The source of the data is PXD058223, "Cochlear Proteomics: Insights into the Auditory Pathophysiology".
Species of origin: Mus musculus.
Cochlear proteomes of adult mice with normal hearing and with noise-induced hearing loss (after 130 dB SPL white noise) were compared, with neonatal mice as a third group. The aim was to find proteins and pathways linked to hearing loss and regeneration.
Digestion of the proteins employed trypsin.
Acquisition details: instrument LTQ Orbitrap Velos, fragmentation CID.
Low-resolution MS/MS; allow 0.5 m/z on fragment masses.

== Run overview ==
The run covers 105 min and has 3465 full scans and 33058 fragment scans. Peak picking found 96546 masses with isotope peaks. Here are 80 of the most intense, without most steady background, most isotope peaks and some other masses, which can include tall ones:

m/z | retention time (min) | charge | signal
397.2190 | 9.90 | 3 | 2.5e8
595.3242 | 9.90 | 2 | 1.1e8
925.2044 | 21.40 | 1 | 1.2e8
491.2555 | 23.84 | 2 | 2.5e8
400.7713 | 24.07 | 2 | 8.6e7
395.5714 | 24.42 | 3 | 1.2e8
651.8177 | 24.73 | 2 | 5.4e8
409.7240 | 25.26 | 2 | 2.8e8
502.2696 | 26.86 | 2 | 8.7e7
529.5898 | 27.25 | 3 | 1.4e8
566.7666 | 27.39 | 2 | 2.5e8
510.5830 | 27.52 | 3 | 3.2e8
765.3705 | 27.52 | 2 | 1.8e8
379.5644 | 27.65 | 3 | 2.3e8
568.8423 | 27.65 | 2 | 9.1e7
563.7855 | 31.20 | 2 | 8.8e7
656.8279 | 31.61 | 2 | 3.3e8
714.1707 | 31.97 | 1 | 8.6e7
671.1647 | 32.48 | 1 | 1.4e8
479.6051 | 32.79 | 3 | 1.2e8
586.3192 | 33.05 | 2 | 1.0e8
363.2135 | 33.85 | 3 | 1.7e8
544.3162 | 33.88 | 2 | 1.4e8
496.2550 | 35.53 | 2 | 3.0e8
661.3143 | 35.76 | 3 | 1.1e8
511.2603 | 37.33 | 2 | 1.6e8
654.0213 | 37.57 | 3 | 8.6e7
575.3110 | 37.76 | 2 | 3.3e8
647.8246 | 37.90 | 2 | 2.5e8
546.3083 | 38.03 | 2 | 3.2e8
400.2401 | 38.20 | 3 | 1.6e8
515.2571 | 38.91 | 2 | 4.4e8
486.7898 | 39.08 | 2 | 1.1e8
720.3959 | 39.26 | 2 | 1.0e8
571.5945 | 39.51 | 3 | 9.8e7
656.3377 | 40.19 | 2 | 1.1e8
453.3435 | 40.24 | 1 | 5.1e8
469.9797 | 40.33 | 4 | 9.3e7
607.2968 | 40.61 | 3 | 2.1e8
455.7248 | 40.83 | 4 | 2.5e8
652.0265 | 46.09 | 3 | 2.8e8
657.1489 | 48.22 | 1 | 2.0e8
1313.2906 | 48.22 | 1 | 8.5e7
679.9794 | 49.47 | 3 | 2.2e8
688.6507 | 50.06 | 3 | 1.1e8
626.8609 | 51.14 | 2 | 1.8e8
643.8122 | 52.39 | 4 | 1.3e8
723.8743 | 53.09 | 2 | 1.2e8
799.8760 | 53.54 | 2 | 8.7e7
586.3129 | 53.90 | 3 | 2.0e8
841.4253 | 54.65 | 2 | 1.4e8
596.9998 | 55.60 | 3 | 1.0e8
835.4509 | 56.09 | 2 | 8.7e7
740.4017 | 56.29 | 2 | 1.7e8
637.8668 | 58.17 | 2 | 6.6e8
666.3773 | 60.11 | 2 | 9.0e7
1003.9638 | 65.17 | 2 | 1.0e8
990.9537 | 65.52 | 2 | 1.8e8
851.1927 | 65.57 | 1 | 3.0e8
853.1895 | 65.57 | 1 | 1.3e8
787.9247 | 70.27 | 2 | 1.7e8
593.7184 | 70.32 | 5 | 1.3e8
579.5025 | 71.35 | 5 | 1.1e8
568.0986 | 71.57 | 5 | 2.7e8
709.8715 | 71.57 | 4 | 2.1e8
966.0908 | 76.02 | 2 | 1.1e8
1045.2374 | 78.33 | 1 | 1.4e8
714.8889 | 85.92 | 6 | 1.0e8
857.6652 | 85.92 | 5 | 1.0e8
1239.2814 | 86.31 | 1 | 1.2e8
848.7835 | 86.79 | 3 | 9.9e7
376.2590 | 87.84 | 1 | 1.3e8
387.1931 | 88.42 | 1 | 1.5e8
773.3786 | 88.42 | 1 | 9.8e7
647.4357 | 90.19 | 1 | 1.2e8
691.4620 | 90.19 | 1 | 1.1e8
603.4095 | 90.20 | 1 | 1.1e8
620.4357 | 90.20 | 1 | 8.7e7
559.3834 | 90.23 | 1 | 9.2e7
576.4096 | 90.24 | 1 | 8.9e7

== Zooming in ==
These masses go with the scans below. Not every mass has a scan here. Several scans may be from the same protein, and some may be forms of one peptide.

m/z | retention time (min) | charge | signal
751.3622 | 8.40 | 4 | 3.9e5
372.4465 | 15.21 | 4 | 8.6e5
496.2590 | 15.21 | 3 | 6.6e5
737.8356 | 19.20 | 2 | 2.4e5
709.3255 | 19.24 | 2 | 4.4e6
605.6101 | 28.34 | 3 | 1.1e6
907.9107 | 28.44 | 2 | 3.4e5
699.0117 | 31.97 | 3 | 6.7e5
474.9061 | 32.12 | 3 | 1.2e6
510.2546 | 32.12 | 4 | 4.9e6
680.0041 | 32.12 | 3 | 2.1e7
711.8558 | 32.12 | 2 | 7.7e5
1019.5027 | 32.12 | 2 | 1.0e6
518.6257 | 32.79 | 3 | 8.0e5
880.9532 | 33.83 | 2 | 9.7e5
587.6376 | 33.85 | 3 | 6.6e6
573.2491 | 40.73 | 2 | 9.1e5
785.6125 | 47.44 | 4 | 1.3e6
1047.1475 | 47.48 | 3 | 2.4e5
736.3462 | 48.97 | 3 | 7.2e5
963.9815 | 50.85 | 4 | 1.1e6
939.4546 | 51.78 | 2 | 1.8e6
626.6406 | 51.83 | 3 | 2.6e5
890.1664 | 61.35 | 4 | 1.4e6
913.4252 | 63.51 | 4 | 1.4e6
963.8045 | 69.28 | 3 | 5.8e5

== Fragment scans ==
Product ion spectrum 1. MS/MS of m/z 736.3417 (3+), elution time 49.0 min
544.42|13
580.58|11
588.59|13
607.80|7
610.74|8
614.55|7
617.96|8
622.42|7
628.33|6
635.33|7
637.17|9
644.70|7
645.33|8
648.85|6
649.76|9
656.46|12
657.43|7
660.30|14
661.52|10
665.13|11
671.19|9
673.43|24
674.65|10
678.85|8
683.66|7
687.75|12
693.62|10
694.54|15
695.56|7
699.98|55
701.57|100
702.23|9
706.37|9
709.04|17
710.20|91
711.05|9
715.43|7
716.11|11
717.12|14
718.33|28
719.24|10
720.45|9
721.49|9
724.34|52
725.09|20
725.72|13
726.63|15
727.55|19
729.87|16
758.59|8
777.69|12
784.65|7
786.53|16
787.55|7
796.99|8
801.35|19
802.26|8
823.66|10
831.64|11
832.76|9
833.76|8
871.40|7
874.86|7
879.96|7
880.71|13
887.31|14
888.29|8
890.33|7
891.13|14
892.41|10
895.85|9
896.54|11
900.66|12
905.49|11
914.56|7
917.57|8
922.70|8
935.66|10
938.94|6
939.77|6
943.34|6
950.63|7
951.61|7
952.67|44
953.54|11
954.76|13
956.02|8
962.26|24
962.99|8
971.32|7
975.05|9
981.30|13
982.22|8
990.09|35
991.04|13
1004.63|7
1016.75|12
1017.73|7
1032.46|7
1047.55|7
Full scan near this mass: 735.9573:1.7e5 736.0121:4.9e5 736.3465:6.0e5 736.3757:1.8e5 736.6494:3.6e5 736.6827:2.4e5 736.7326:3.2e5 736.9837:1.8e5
Fragment matches: 544.42 (y4), 673.43 (y5 +E), 786.53 (y6 +L), 1047.55 (y8 +C(+57.02)T), 588.59 (y9^2 +Q), 917.57 (b8), 1032.46 (b9 +N(+0.98)), 896.54 (b15^2), 787.55 (y6 M+1)
Candidates, best first:
* NIANEDM(+15.99)LN(+0.98)QC(+57.02)TLEQLQR - less likely
* NIANEDM(+15.99)LNQC(+57.02)TLEQLQR via the M+1 peak - less likely
* N(+0.98)IANEDM(+15.99)LNQC(+57.02)TLEQLQR - less likely
* NIAN(+0.98)EDM(+15.99)LNQC(+57.02)TLEQLQR - less likely

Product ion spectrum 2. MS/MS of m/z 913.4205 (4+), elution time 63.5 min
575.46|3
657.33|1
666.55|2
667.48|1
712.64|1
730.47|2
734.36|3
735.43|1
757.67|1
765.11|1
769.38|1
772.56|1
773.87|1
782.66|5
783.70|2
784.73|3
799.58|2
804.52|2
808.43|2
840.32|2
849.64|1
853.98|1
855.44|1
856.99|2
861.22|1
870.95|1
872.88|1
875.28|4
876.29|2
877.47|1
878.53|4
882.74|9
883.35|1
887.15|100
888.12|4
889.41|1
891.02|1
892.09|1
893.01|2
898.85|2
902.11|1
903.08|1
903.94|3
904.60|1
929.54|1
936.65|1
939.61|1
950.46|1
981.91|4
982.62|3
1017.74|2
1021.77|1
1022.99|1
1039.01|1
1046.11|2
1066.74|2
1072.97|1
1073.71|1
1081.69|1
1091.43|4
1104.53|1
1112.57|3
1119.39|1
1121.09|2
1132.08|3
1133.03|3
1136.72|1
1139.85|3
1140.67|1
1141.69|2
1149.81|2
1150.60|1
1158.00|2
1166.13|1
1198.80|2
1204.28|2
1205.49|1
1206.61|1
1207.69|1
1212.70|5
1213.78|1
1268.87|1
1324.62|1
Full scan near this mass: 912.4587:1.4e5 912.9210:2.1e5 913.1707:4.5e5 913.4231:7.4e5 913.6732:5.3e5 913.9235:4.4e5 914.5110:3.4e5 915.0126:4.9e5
Fragment matches: nothing assigned
Candidates, best first: no confident match

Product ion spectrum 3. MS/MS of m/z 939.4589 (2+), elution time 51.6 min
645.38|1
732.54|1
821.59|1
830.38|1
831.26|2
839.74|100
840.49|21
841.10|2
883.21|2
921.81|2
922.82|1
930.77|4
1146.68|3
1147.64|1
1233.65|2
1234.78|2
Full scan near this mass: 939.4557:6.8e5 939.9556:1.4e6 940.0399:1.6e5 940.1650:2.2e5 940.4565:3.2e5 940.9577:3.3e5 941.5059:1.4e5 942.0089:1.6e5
Fragment matches: 1146.68 (y10), 839.74 (y15^2), 883.21 (y16^2 +S), 930.77 (p-H2O^2), 1147.64 (y10 M+1)
Candidates, best first:
* LSPPYSSPQEFAQDVGR - highly likely

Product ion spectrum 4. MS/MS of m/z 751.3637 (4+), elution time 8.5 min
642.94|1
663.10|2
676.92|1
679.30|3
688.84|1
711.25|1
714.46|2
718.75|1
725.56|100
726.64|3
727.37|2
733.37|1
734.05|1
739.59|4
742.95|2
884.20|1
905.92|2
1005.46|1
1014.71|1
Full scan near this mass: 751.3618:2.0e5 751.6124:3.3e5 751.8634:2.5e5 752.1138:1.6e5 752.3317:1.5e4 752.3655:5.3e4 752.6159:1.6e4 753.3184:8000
Fragment matches: nothing assigned
Candidates, best first: not identified

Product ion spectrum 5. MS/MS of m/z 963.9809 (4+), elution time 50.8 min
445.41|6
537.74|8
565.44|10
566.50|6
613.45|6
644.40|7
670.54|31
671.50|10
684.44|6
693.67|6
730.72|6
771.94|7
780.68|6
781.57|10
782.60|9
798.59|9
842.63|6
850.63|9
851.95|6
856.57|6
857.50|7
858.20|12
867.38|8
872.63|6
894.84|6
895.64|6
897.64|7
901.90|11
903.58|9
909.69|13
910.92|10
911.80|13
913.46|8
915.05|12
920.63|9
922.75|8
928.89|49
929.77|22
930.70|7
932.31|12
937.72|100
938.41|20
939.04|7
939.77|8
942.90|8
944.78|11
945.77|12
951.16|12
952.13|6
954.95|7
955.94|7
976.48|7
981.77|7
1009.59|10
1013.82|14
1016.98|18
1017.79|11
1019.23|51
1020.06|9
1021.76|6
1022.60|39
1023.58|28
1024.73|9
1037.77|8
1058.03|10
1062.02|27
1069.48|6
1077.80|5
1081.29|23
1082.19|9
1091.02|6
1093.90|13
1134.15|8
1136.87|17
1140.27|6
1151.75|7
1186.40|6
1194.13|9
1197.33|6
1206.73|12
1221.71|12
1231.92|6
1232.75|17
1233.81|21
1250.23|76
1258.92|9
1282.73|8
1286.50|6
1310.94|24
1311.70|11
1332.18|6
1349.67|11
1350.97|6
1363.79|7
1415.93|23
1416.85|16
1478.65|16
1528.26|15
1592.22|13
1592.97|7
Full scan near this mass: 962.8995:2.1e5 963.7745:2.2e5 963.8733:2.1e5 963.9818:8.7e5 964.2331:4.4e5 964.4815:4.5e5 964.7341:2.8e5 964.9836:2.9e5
Fragment matches: 445.41 (y4), 670.54 (y6 +PK), 798.59 (y7 +Q), 897.64 (y8 +V), 1282.73 (y11 +QEQ), 1134.15 (y20^2), 613.45 (b6), 909.69 (b9 +PQA), 1232.75 (b12 +LPL), 1058.03 (b20^2), 1286.50 (b24^2), 1478.65 (b27^2 +QEQ), 1528.26 (b28^2 +V), 1592.22 (b29^2 +Q), 1250.23 (b34^3), 781.57 (y7-NH3), 1013.82 (b19-H2O^2), 1022.60 (b10 or b19^2), 671.50 (y6 M+1)
Candidates, best first:
* KGSPDQPQALPLPEQAQ(+0.98)EQAQEQAQEQVQPKPLES - less likely
* KGSPDQPQALPLPEQAQEQ(+0.98)AQEQAQEQVQPKPLES - less likely
* KGSPDQPQALPLPEQ(+0.98)AQEQAQEQAQEQVQPKPLES - less likely
* KGSPDQPQALPLPEQAQEQAQ(+0.98)EQAQEQVQPKPLES - less likely

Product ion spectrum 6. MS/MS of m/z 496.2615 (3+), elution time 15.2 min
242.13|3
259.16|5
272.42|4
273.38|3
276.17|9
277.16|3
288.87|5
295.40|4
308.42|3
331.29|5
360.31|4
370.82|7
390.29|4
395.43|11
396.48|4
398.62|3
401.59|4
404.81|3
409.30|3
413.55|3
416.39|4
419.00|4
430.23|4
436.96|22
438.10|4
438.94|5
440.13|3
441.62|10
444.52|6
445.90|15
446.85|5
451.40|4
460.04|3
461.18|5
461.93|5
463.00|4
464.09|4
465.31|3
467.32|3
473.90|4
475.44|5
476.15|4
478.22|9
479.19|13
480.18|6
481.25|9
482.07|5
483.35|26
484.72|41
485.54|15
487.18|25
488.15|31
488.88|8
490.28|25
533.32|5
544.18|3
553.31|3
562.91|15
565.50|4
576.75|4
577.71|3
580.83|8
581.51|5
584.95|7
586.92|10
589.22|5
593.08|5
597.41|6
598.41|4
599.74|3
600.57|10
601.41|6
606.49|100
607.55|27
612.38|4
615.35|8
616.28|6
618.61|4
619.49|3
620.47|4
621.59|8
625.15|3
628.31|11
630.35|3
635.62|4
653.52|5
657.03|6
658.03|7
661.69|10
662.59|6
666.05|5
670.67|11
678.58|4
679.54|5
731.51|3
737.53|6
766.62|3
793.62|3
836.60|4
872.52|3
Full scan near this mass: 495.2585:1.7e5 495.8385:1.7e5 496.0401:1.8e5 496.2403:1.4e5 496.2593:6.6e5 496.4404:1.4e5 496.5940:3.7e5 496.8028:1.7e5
Fragment matches: 487.18 (y5), 606.49 (y12^2), 276.17 (b2 +FQ), 436.96 (y9^2 or b8^2), 562.91 (y11^2 or b11-H2O^2), 615.35 (y6 or b5), 670.67 (y13^2 or b13^2), 490.28 (p-H2O^3)
Candidates, best first:
* FQSHDAADKAAVVK - almost certain

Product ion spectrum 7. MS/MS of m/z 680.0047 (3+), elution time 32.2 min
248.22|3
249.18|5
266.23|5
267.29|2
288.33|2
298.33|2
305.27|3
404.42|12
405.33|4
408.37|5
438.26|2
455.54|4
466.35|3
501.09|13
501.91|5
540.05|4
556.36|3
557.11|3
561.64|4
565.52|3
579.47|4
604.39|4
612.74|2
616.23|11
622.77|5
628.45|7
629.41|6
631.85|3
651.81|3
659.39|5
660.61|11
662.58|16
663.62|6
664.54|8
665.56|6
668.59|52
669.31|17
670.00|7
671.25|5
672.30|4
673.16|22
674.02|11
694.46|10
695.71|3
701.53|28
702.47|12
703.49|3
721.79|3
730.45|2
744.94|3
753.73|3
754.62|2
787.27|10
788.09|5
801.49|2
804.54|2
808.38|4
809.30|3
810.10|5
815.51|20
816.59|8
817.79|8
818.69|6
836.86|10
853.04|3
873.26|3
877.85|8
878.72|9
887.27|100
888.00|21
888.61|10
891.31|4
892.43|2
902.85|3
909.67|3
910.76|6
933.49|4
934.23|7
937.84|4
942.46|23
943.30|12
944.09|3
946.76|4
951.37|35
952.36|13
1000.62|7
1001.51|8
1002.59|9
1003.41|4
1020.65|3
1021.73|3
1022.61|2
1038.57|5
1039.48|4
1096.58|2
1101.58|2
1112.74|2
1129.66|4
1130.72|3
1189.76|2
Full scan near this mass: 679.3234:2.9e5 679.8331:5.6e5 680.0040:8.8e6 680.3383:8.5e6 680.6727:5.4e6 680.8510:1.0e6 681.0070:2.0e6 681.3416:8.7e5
Fragment matches: 404.42 (y3 +WAK), 604.39 (y5 +AE), 701.53 (y6 +P), 815.51 (y7 +N), 1000.62 (y9 +GK), 501.09 (y9^2), 1129.66 (y10 +E), 616.23 (y11^2 +T), 673.16 (y12^2 +N), 787.27 (y14^2 +LD), 836.86 (y15^2 +V), 887.27 (y16^2 +T), 951.37 (y17^2 +Q), 266.23 (b2 +HQ), 466.35 (b4 +TV), 579.47 (b5 +L), 694.46 (b6 +D), 808.38 (b7 +N), 909.67 (b8 +T), 1038.57 (b9 +E), 669.31 (b12^2 +GKN), 660.61 (b12-H2O^2), 405.33 (y3 M+1), 702.47 (y6 M+1), 816.59 (y7 M+1), 1039.48 (b9 M+1), 1130.72 (y10 M+1)
Candidates, best first:
* HQTVLDNTEGKNPAEWAK - almost certain

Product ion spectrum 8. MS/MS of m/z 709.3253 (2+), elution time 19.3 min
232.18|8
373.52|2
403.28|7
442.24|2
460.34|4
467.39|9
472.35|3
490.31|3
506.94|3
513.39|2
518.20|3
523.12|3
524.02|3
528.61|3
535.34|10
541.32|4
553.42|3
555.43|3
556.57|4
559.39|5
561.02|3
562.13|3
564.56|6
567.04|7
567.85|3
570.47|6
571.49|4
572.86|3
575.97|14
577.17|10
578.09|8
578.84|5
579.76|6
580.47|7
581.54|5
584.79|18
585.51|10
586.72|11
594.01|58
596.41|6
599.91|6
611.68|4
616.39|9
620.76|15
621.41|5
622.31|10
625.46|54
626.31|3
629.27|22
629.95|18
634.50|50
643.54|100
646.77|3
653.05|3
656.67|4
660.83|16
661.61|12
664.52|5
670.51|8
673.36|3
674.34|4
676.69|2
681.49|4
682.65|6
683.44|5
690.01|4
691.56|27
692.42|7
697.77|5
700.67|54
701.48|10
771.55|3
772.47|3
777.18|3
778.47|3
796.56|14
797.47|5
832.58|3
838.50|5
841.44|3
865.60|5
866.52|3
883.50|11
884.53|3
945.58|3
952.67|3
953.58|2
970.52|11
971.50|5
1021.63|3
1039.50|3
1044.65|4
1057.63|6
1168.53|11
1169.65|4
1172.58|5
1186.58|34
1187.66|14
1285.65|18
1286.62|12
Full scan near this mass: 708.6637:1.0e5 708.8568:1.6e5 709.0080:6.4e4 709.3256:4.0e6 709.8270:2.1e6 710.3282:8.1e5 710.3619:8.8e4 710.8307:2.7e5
Fragment matches: 232.18 (y2 +VN), 535.34 (y5 +SSE), 622.31 (y6 +S), 838.50 (y8 +ES), 467.39 (b4), 580.47 (b5 +L), 796.56 (b7 +ES), 883.50 (b8 +S), 970.52 (b9 +S), 1057.63 (b10 +S), 1186.58 (b11 +E), 594.01 (b11^2), 1285.65 (b12 +V), 643.54 (b12^2), 778.47 (b7-H2O), 1039.50 (b10-H2O), 1168.53 (b11-H2O), 634.50 (b12-H2O^2), 700.67 (p-H2O^2), 797.47 (b7 M+1), 884.53 (b8 M+1), 971.50 (b9 M+1), 1169.65 (b11-H2O M+1), 1187.66 (b11 M+1)
Candidates, best first:
* ISHELESSSSEVN - almost certain

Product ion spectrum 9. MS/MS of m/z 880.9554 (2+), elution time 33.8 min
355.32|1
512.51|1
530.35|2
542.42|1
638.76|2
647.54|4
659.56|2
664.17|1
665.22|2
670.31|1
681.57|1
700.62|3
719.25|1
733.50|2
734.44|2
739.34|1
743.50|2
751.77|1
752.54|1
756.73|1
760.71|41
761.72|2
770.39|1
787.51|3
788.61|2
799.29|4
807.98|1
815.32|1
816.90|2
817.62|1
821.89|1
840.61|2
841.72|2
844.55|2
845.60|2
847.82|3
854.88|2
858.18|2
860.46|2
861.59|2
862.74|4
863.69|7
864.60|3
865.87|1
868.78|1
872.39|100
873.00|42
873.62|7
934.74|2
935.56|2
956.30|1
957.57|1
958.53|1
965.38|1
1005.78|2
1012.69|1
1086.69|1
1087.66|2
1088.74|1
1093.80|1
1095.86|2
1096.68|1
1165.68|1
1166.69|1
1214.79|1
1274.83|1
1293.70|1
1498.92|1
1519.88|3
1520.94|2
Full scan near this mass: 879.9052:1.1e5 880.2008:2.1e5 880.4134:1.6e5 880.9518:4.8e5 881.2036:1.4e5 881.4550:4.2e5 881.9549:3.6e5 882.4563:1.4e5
Fragment matches: 787.51 (y7), 934.74 (y8 +F), 647.54 (y11^2 +QC(+57.02)A), 1519.88 (y13 +PE), 760.71 (y13^2), 816.90 (y14^2 +L), 872.39 (p-H2O^2), 935.56 (y8 M+1), 1520.94 (y13 M+1)
Candidates, best first:
* QLPEQC(+57.02)AFKEQGVVK - almost certain

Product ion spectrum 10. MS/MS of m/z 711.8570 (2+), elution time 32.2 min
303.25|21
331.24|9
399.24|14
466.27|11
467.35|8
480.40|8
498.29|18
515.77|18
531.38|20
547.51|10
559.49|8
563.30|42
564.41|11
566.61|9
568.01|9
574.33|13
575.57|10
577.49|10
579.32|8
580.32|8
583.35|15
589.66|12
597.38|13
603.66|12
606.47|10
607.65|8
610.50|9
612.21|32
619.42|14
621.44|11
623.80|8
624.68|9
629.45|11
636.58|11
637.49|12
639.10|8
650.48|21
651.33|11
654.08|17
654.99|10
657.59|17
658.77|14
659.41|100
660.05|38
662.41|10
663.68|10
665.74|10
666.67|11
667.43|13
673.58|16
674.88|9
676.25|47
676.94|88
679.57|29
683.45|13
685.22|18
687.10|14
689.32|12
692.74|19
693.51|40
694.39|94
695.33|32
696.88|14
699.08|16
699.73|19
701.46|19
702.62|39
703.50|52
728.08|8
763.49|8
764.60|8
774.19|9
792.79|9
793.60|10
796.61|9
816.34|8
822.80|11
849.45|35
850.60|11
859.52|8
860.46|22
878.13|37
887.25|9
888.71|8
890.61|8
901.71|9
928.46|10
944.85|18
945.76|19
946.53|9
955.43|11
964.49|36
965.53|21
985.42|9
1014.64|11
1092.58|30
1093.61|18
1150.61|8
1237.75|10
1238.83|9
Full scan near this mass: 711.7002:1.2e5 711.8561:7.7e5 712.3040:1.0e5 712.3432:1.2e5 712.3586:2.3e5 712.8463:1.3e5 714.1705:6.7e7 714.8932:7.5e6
Fragment matches: 563.30 (y5), 849.45 (y9), 964.49 (y10 +D), 1092.58 (y11 +K), 331.24 (b2 +(+57.02)-C(+57.02)L), 574.33 (b4 +KD), 860.46 (b8), 480.40 (b9^2 +V), 303.25 (a2), 702.62 (p-H2O^2), 564.41 (y5 M+1), 850.60 (y9 M+1), 965.53 (y10 M+1), 1093.61 (y11 M+1)
Candidates, best first:
* (+57.02)-C(+57.02)LKDGGGDVAFVK - highly likely

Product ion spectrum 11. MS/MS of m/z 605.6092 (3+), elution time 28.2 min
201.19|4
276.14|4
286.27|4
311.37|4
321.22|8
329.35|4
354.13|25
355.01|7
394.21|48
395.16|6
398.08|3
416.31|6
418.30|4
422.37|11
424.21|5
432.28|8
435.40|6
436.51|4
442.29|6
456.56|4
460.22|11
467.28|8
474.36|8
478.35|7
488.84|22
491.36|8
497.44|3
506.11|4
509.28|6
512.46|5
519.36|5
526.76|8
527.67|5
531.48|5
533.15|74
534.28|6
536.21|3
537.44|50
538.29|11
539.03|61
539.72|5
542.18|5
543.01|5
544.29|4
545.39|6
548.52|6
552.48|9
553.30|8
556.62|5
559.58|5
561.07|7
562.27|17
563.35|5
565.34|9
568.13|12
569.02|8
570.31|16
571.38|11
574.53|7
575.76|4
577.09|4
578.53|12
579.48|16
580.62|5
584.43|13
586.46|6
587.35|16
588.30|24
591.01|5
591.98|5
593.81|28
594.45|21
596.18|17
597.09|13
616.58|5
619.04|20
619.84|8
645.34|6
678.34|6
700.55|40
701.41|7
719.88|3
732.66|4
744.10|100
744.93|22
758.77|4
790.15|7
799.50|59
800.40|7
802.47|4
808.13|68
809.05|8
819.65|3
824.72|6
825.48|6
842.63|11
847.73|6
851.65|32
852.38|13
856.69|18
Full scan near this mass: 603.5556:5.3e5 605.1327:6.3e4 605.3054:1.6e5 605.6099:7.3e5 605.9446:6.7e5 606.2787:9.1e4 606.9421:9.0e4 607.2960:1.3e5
Fragment matches: 537.44 (y8^2), 619.04 (y9^2 +Y), 700.55 (y10^2 +Y), 744.10 (y11^2 +S), 808.13 (y12^2 +Q), 539.03 (y12^3), 851.65 (y13^2 +S), 568.13 (y13^3), 201.19 (b2 +LS), 416.31 (b4 +QS), 579.48 (b5 +Y), 488.84 (y7^2 or b8^2), 562.27 (b9^2 or b5-NH3), 580.62 (b5 M+1)
Candidates, best first:
* LSQSYYPHM(+15.99)EQPYR - highly likely

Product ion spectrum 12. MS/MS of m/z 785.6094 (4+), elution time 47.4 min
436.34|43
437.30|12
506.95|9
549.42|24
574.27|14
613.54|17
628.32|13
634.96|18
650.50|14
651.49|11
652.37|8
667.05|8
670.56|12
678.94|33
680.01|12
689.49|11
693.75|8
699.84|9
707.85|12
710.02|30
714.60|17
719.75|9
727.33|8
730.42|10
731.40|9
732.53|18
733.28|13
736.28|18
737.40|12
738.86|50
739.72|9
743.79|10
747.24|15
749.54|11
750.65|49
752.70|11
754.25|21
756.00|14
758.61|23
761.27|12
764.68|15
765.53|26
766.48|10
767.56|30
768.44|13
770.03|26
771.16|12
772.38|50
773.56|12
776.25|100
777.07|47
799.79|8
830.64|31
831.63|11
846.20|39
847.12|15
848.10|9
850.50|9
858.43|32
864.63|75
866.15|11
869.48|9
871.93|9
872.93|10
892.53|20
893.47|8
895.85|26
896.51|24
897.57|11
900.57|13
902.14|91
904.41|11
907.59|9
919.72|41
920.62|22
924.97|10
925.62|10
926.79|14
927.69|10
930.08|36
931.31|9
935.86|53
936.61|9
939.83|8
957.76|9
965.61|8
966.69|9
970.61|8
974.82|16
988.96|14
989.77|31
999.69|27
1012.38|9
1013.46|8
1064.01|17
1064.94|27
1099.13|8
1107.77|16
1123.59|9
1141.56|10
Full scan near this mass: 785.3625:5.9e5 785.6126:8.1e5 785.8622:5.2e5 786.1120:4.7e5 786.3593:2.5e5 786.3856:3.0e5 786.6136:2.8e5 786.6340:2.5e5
Fragment matches: 436.34 (y3 +TC(+57.02)R), 549.42 (y4 +L), 650.50 (y5 +T), 765.53 (y6 +D), 925.62 (y7 +C(+57.02)), 1012.38 (y8 +S), 1141.56 (y9 +E), 846.20 (b14^2), 919.72 (b15^2 +F), 999.69 (b16^2 +C(+57.02)), 1107.77 (b18^2 +ES), 738.86 (b18^3), 902.14 (b22^3), 830.64 (b20^3 or y13^2), 935.86 (y15^2 or b23^3), 437.30 (y3 M+1), 766.48 (y6 M+1)
Candidates, best first:
* TVYC(+57.02)NVHKHEPLVLFC(+57.02)ESC(+57.02)DTLTC(+57.02)R via the M+1 peak - highly likely

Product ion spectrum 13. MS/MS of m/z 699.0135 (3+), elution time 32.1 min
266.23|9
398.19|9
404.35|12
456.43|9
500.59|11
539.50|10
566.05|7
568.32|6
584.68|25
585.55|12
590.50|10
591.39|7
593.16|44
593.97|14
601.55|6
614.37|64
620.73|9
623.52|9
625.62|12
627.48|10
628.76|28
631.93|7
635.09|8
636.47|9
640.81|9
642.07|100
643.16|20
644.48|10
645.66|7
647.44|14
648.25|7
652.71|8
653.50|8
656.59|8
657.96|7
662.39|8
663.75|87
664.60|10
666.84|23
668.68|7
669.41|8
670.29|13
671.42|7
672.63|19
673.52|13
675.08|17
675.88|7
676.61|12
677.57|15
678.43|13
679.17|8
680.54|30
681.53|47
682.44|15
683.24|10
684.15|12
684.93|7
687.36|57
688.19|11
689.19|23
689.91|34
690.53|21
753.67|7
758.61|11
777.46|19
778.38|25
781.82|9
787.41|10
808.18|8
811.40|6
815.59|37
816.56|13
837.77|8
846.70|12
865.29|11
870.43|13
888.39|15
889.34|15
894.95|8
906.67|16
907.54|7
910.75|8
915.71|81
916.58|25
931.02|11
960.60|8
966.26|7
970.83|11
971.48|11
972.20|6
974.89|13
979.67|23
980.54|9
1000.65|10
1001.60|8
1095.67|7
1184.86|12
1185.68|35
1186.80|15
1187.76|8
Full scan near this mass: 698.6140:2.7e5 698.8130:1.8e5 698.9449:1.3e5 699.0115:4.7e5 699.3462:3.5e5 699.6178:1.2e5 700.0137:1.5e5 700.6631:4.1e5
Fragment matches: 404.35 (y3 +WAK), 1000.65 (y9), 644.48 (y11^2 +TE(+57.02)), 865.29 (y15^2), 915.71 (y16^2 +T), 979.67 (y17^2 +Q), 266.23 (b2 +HQ), 1095.67 (b9), 640.81 (b11^2 +GK), 781.82 (b14^2 +NPA), 846.70 (b15^2 +E), 974.89 (b17^2 +WA), 631.93 (b11-H2O^2), 815.59 (y14^2 or y7), 1001.60 (y9 M+1)
Candidates, best first:
* HQTVLDNTE(+57.02)GKNPAEWAK - about even
* HQTVLDNTEGKNPAE(+57.02)WAK - less likely
* HQTVLD(+57.02)NTEGKNPAEWAK - less likely
* HQTVLDNTEGK(+57.02)NPAEWAK - less likely

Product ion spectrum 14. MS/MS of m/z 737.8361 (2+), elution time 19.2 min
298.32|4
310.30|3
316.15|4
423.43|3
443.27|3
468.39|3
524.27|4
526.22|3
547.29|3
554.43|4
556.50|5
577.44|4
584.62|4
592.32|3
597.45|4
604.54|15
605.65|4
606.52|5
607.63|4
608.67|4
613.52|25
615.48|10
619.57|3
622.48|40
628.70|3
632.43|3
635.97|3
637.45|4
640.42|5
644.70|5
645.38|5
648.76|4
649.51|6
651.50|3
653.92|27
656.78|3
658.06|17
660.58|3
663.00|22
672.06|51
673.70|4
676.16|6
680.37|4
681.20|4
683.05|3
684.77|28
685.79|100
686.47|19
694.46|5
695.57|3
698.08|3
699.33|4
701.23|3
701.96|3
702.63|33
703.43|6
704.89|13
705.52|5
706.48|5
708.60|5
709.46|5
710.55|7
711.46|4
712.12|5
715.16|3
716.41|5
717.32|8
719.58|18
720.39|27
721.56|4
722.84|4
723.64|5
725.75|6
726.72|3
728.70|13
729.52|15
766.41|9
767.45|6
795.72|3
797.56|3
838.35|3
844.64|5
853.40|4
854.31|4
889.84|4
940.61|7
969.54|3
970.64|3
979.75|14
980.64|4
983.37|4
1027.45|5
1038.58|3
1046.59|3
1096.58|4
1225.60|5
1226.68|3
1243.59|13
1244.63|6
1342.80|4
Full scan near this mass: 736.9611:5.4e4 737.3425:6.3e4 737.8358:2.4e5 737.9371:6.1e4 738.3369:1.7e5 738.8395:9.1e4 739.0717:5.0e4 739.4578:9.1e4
Fragment matches: 622.48 (y6), 709.46 (y7 +S), 838.35 (y8 +E), 524.27 (b4), 637.45 (b5 +L), 766.41 (b6 +E), 853.40 (b7 +S), 940.61 (b8 +S), 1027.45 (b9 +S), 1243.59 (b11 +SE), 1342.80 (b12 +V), 672.06 (b12^2), 1096.58 (b10-H2O), 1225.60 (b11-H2O), 613.52 (b11-H2O^2), 663.00 (b12-H2O^2), 728.70 (p-H2O^2), 1226.68 (b11-H2O M+1), 1244.63 (b11 M+1)
Candidates, best first:
* ISH(+57.02)ELESSSSEVN - about even
* (+57.02)-ISHELESSSSEVN - less likely
* ISHE(+57.02)LESSSSEVN - less likely

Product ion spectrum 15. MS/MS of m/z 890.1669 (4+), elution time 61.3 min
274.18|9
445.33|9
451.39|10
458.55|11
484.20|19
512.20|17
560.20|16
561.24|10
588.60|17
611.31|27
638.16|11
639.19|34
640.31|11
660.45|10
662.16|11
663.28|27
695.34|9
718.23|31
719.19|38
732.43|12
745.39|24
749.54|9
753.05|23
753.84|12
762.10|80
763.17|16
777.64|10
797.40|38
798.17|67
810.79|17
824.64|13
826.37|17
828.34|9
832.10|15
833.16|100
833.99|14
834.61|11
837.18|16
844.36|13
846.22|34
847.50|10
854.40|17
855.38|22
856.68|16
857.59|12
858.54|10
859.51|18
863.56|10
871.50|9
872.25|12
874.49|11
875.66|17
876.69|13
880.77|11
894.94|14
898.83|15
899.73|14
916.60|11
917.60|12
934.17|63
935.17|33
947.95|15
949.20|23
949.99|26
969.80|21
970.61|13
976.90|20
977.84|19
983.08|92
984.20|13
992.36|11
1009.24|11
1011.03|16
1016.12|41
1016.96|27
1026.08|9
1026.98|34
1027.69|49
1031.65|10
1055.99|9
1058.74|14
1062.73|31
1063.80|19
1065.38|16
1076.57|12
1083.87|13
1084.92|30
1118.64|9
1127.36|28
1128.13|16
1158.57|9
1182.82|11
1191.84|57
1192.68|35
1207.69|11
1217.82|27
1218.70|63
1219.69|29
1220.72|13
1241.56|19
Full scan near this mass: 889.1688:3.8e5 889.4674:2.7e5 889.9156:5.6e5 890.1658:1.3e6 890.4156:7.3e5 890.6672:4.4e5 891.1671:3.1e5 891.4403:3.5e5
Fragment matches: 745.39 (y6), 859.51 (y7 +N), 916.60 (y8 +G), 1031.65 (y9 +D), 762.10 (y14^2), 797.40 (y15^2 +A), 833.16 (y16^2 +A), 934.17 (y18^2 +AM), 969.80 (y19^2 +A), 1026.98 (y20^2 +D), 1062.73 (y21^2 +A), 1191.84 (y23^2 +EE), 1016.12 (y29^3), 512.20 (b4), 611.31 (b5 +V), 1076.57 (b9)
Candidates, best first:
* C(+57.02)FGFVTYSNVEEADAAMAASPHAVDGNTVELKR via the M+1 peak - less likely
* C(+57.02)FGFVTYSN(+0.98)VEEADAAMAASPHAVDGNTVELKR - less likely

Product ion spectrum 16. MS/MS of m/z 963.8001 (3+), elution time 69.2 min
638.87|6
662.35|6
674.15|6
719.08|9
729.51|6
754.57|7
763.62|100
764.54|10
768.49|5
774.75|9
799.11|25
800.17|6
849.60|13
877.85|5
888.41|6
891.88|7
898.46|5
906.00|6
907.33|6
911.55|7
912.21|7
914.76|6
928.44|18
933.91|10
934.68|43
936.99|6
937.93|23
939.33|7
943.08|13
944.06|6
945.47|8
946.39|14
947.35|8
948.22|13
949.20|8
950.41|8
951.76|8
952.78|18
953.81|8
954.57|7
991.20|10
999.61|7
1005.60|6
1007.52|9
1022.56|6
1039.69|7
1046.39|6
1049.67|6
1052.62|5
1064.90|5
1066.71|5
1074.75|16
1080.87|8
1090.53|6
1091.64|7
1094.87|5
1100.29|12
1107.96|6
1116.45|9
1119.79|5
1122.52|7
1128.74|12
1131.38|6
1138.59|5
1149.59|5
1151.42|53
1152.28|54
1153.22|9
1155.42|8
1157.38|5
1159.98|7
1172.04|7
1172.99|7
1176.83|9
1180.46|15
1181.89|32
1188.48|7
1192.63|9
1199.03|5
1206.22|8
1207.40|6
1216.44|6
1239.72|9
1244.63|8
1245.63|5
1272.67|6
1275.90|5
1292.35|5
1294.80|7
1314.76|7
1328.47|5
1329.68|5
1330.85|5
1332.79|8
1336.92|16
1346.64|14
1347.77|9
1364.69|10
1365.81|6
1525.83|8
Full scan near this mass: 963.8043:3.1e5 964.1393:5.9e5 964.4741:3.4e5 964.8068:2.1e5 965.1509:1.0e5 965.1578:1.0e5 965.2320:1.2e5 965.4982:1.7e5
Fragment matches: 1525.83 (y15), 763.62 (y15^2), 799.11 (y16^2 +A), 849.60 (y17^2 +T), 906.00 (y18^2 +L), 934.68 (y19^2 +G), 991.20 (y20^2 +L), 1100.29 (y22^2 +AF), 1181.89 (y23^2 +Y), 1022.56 (b9), 1192.63 (b11 +GL), 1364.69 (b13 +TA), 1080.87 (b21^2), 1116.45 (b22^2 +A), 1180.46 (b23^2 +Q), 1272.67 (b25^2 +AN), 1336.92 (b26^2 +Q), 1346.64 (b13-H2O), 1347.77 (b13-H2O M+1), 1365.81 (b13 M+1)
Candidates, best first:
* ENNAVYAFLGLTAPPGSKEAEAQANQQA - almost certain

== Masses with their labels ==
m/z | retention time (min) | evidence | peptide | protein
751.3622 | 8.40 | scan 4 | not assigned | -
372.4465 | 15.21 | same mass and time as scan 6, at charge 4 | FQSHDAADKAAVVK | Hnrnpa0
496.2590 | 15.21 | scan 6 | FQSHDAADKAAVVK | Hnrnpa0
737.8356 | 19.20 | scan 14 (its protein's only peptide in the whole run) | ISH(+57.02)ELESSSSEVN (only a guess) | Spp1, if the peptide is right (rests on one peptide)
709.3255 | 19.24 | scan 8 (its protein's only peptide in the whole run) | ISHELESSSSEVN | Spp1 (rests on one peptide)
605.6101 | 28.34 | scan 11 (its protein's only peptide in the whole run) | LSQSYYPHM(+15.99)EQPYR | Csn1s1 (rests on one peptide)
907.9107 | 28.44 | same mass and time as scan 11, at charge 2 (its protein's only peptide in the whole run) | LSQSYYPHM(+15.99)EQPYR | Csn1s1 (rests on one peptide)
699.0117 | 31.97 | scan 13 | HQTVLDNTE(+57.02)GKNPAEWAK (only a guess) | Tf, if the peptide is right
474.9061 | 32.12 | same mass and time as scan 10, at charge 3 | (+57.02)-C(+57.02)LKDGGGDVAFVK | Tf
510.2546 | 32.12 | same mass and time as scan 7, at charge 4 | HQTVLDNTEGKNPAEWAK | Tf
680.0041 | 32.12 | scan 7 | HQTVLDNTEGKNPAEWAK | Tf
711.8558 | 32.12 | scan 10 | (+57.02)-C(+57.02)LKDGGGDVAFVK | Tf
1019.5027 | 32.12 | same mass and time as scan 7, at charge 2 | HQTVLDNTEGKNPAEWAK | Tf
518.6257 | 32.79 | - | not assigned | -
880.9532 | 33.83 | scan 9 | QLPEQC(+57.02)AFKEQGVVK | Camp
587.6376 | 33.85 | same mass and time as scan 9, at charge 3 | QLPEQC(+57.02)AFKEQGVVK | Camp
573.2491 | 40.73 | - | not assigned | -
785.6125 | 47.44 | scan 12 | TVYC(+57.02)NVHKHEPLVLFC(+57.02)ESC(+57.02)DTLTC(+57.02)R via the M+1 peak | Trim28
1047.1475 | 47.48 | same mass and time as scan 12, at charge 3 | TVYC(+57.02)NVHKHEPLVLFC(+57.02)ESC(+57.02)DTLTC(+57.02)R via the M+1 peak | Trim28
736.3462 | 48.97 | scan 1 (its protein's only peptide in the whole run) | NIANEDM(+15.99)LN(+0.98)QC(+57.02)TLEQLQR (uncertain) | Csn1s1 (rests on one peptide)
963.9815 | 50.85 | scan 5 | KGSPDQPQALPLPEQAQ(+0.98)EQAQEQAQEQVQPKPLES (only a guess) | Apoa4, if the peptide is right
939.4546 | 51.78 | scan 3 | LSPPYSSPQEFAQDVGR | Trim28
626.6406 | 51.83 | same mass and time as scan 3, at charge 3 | LSPPYSSPQEFAQDVGR | Trim28
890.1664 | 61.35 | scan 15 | C(+57.02)FGFVTYSNVEEADAAMAASPHAVDGNTVELKR via the M+1 peak (only a guess) | Hnrnpa0, if the peptide is right
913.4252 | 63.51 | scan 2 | not assigned | -
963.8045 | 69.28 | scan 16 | ENNAVYAFLGLTAPPGSKEAEAQANQQA | Sh3bgrl

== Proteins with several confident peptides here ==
- Scans 1 and 11: 2 peptides of Alpha-S1-casein (Csn1s1, P19228). These scans cover residues 111-128 and 227-240 of its 313 residues.
- Scans 3 and 12: 2 peptides of Transcription intermediary factor 1-beta (Trim28, Q62318). These scans cover residues 207-231 and 751-767 of its 834 residues.
- Scans 7 and 10: 2 peptides of Serotransferrin (Tf, Q921I1). These scans cover residues 213-225 and 555-572 of its 697 residues. Scan 13 may belong here too.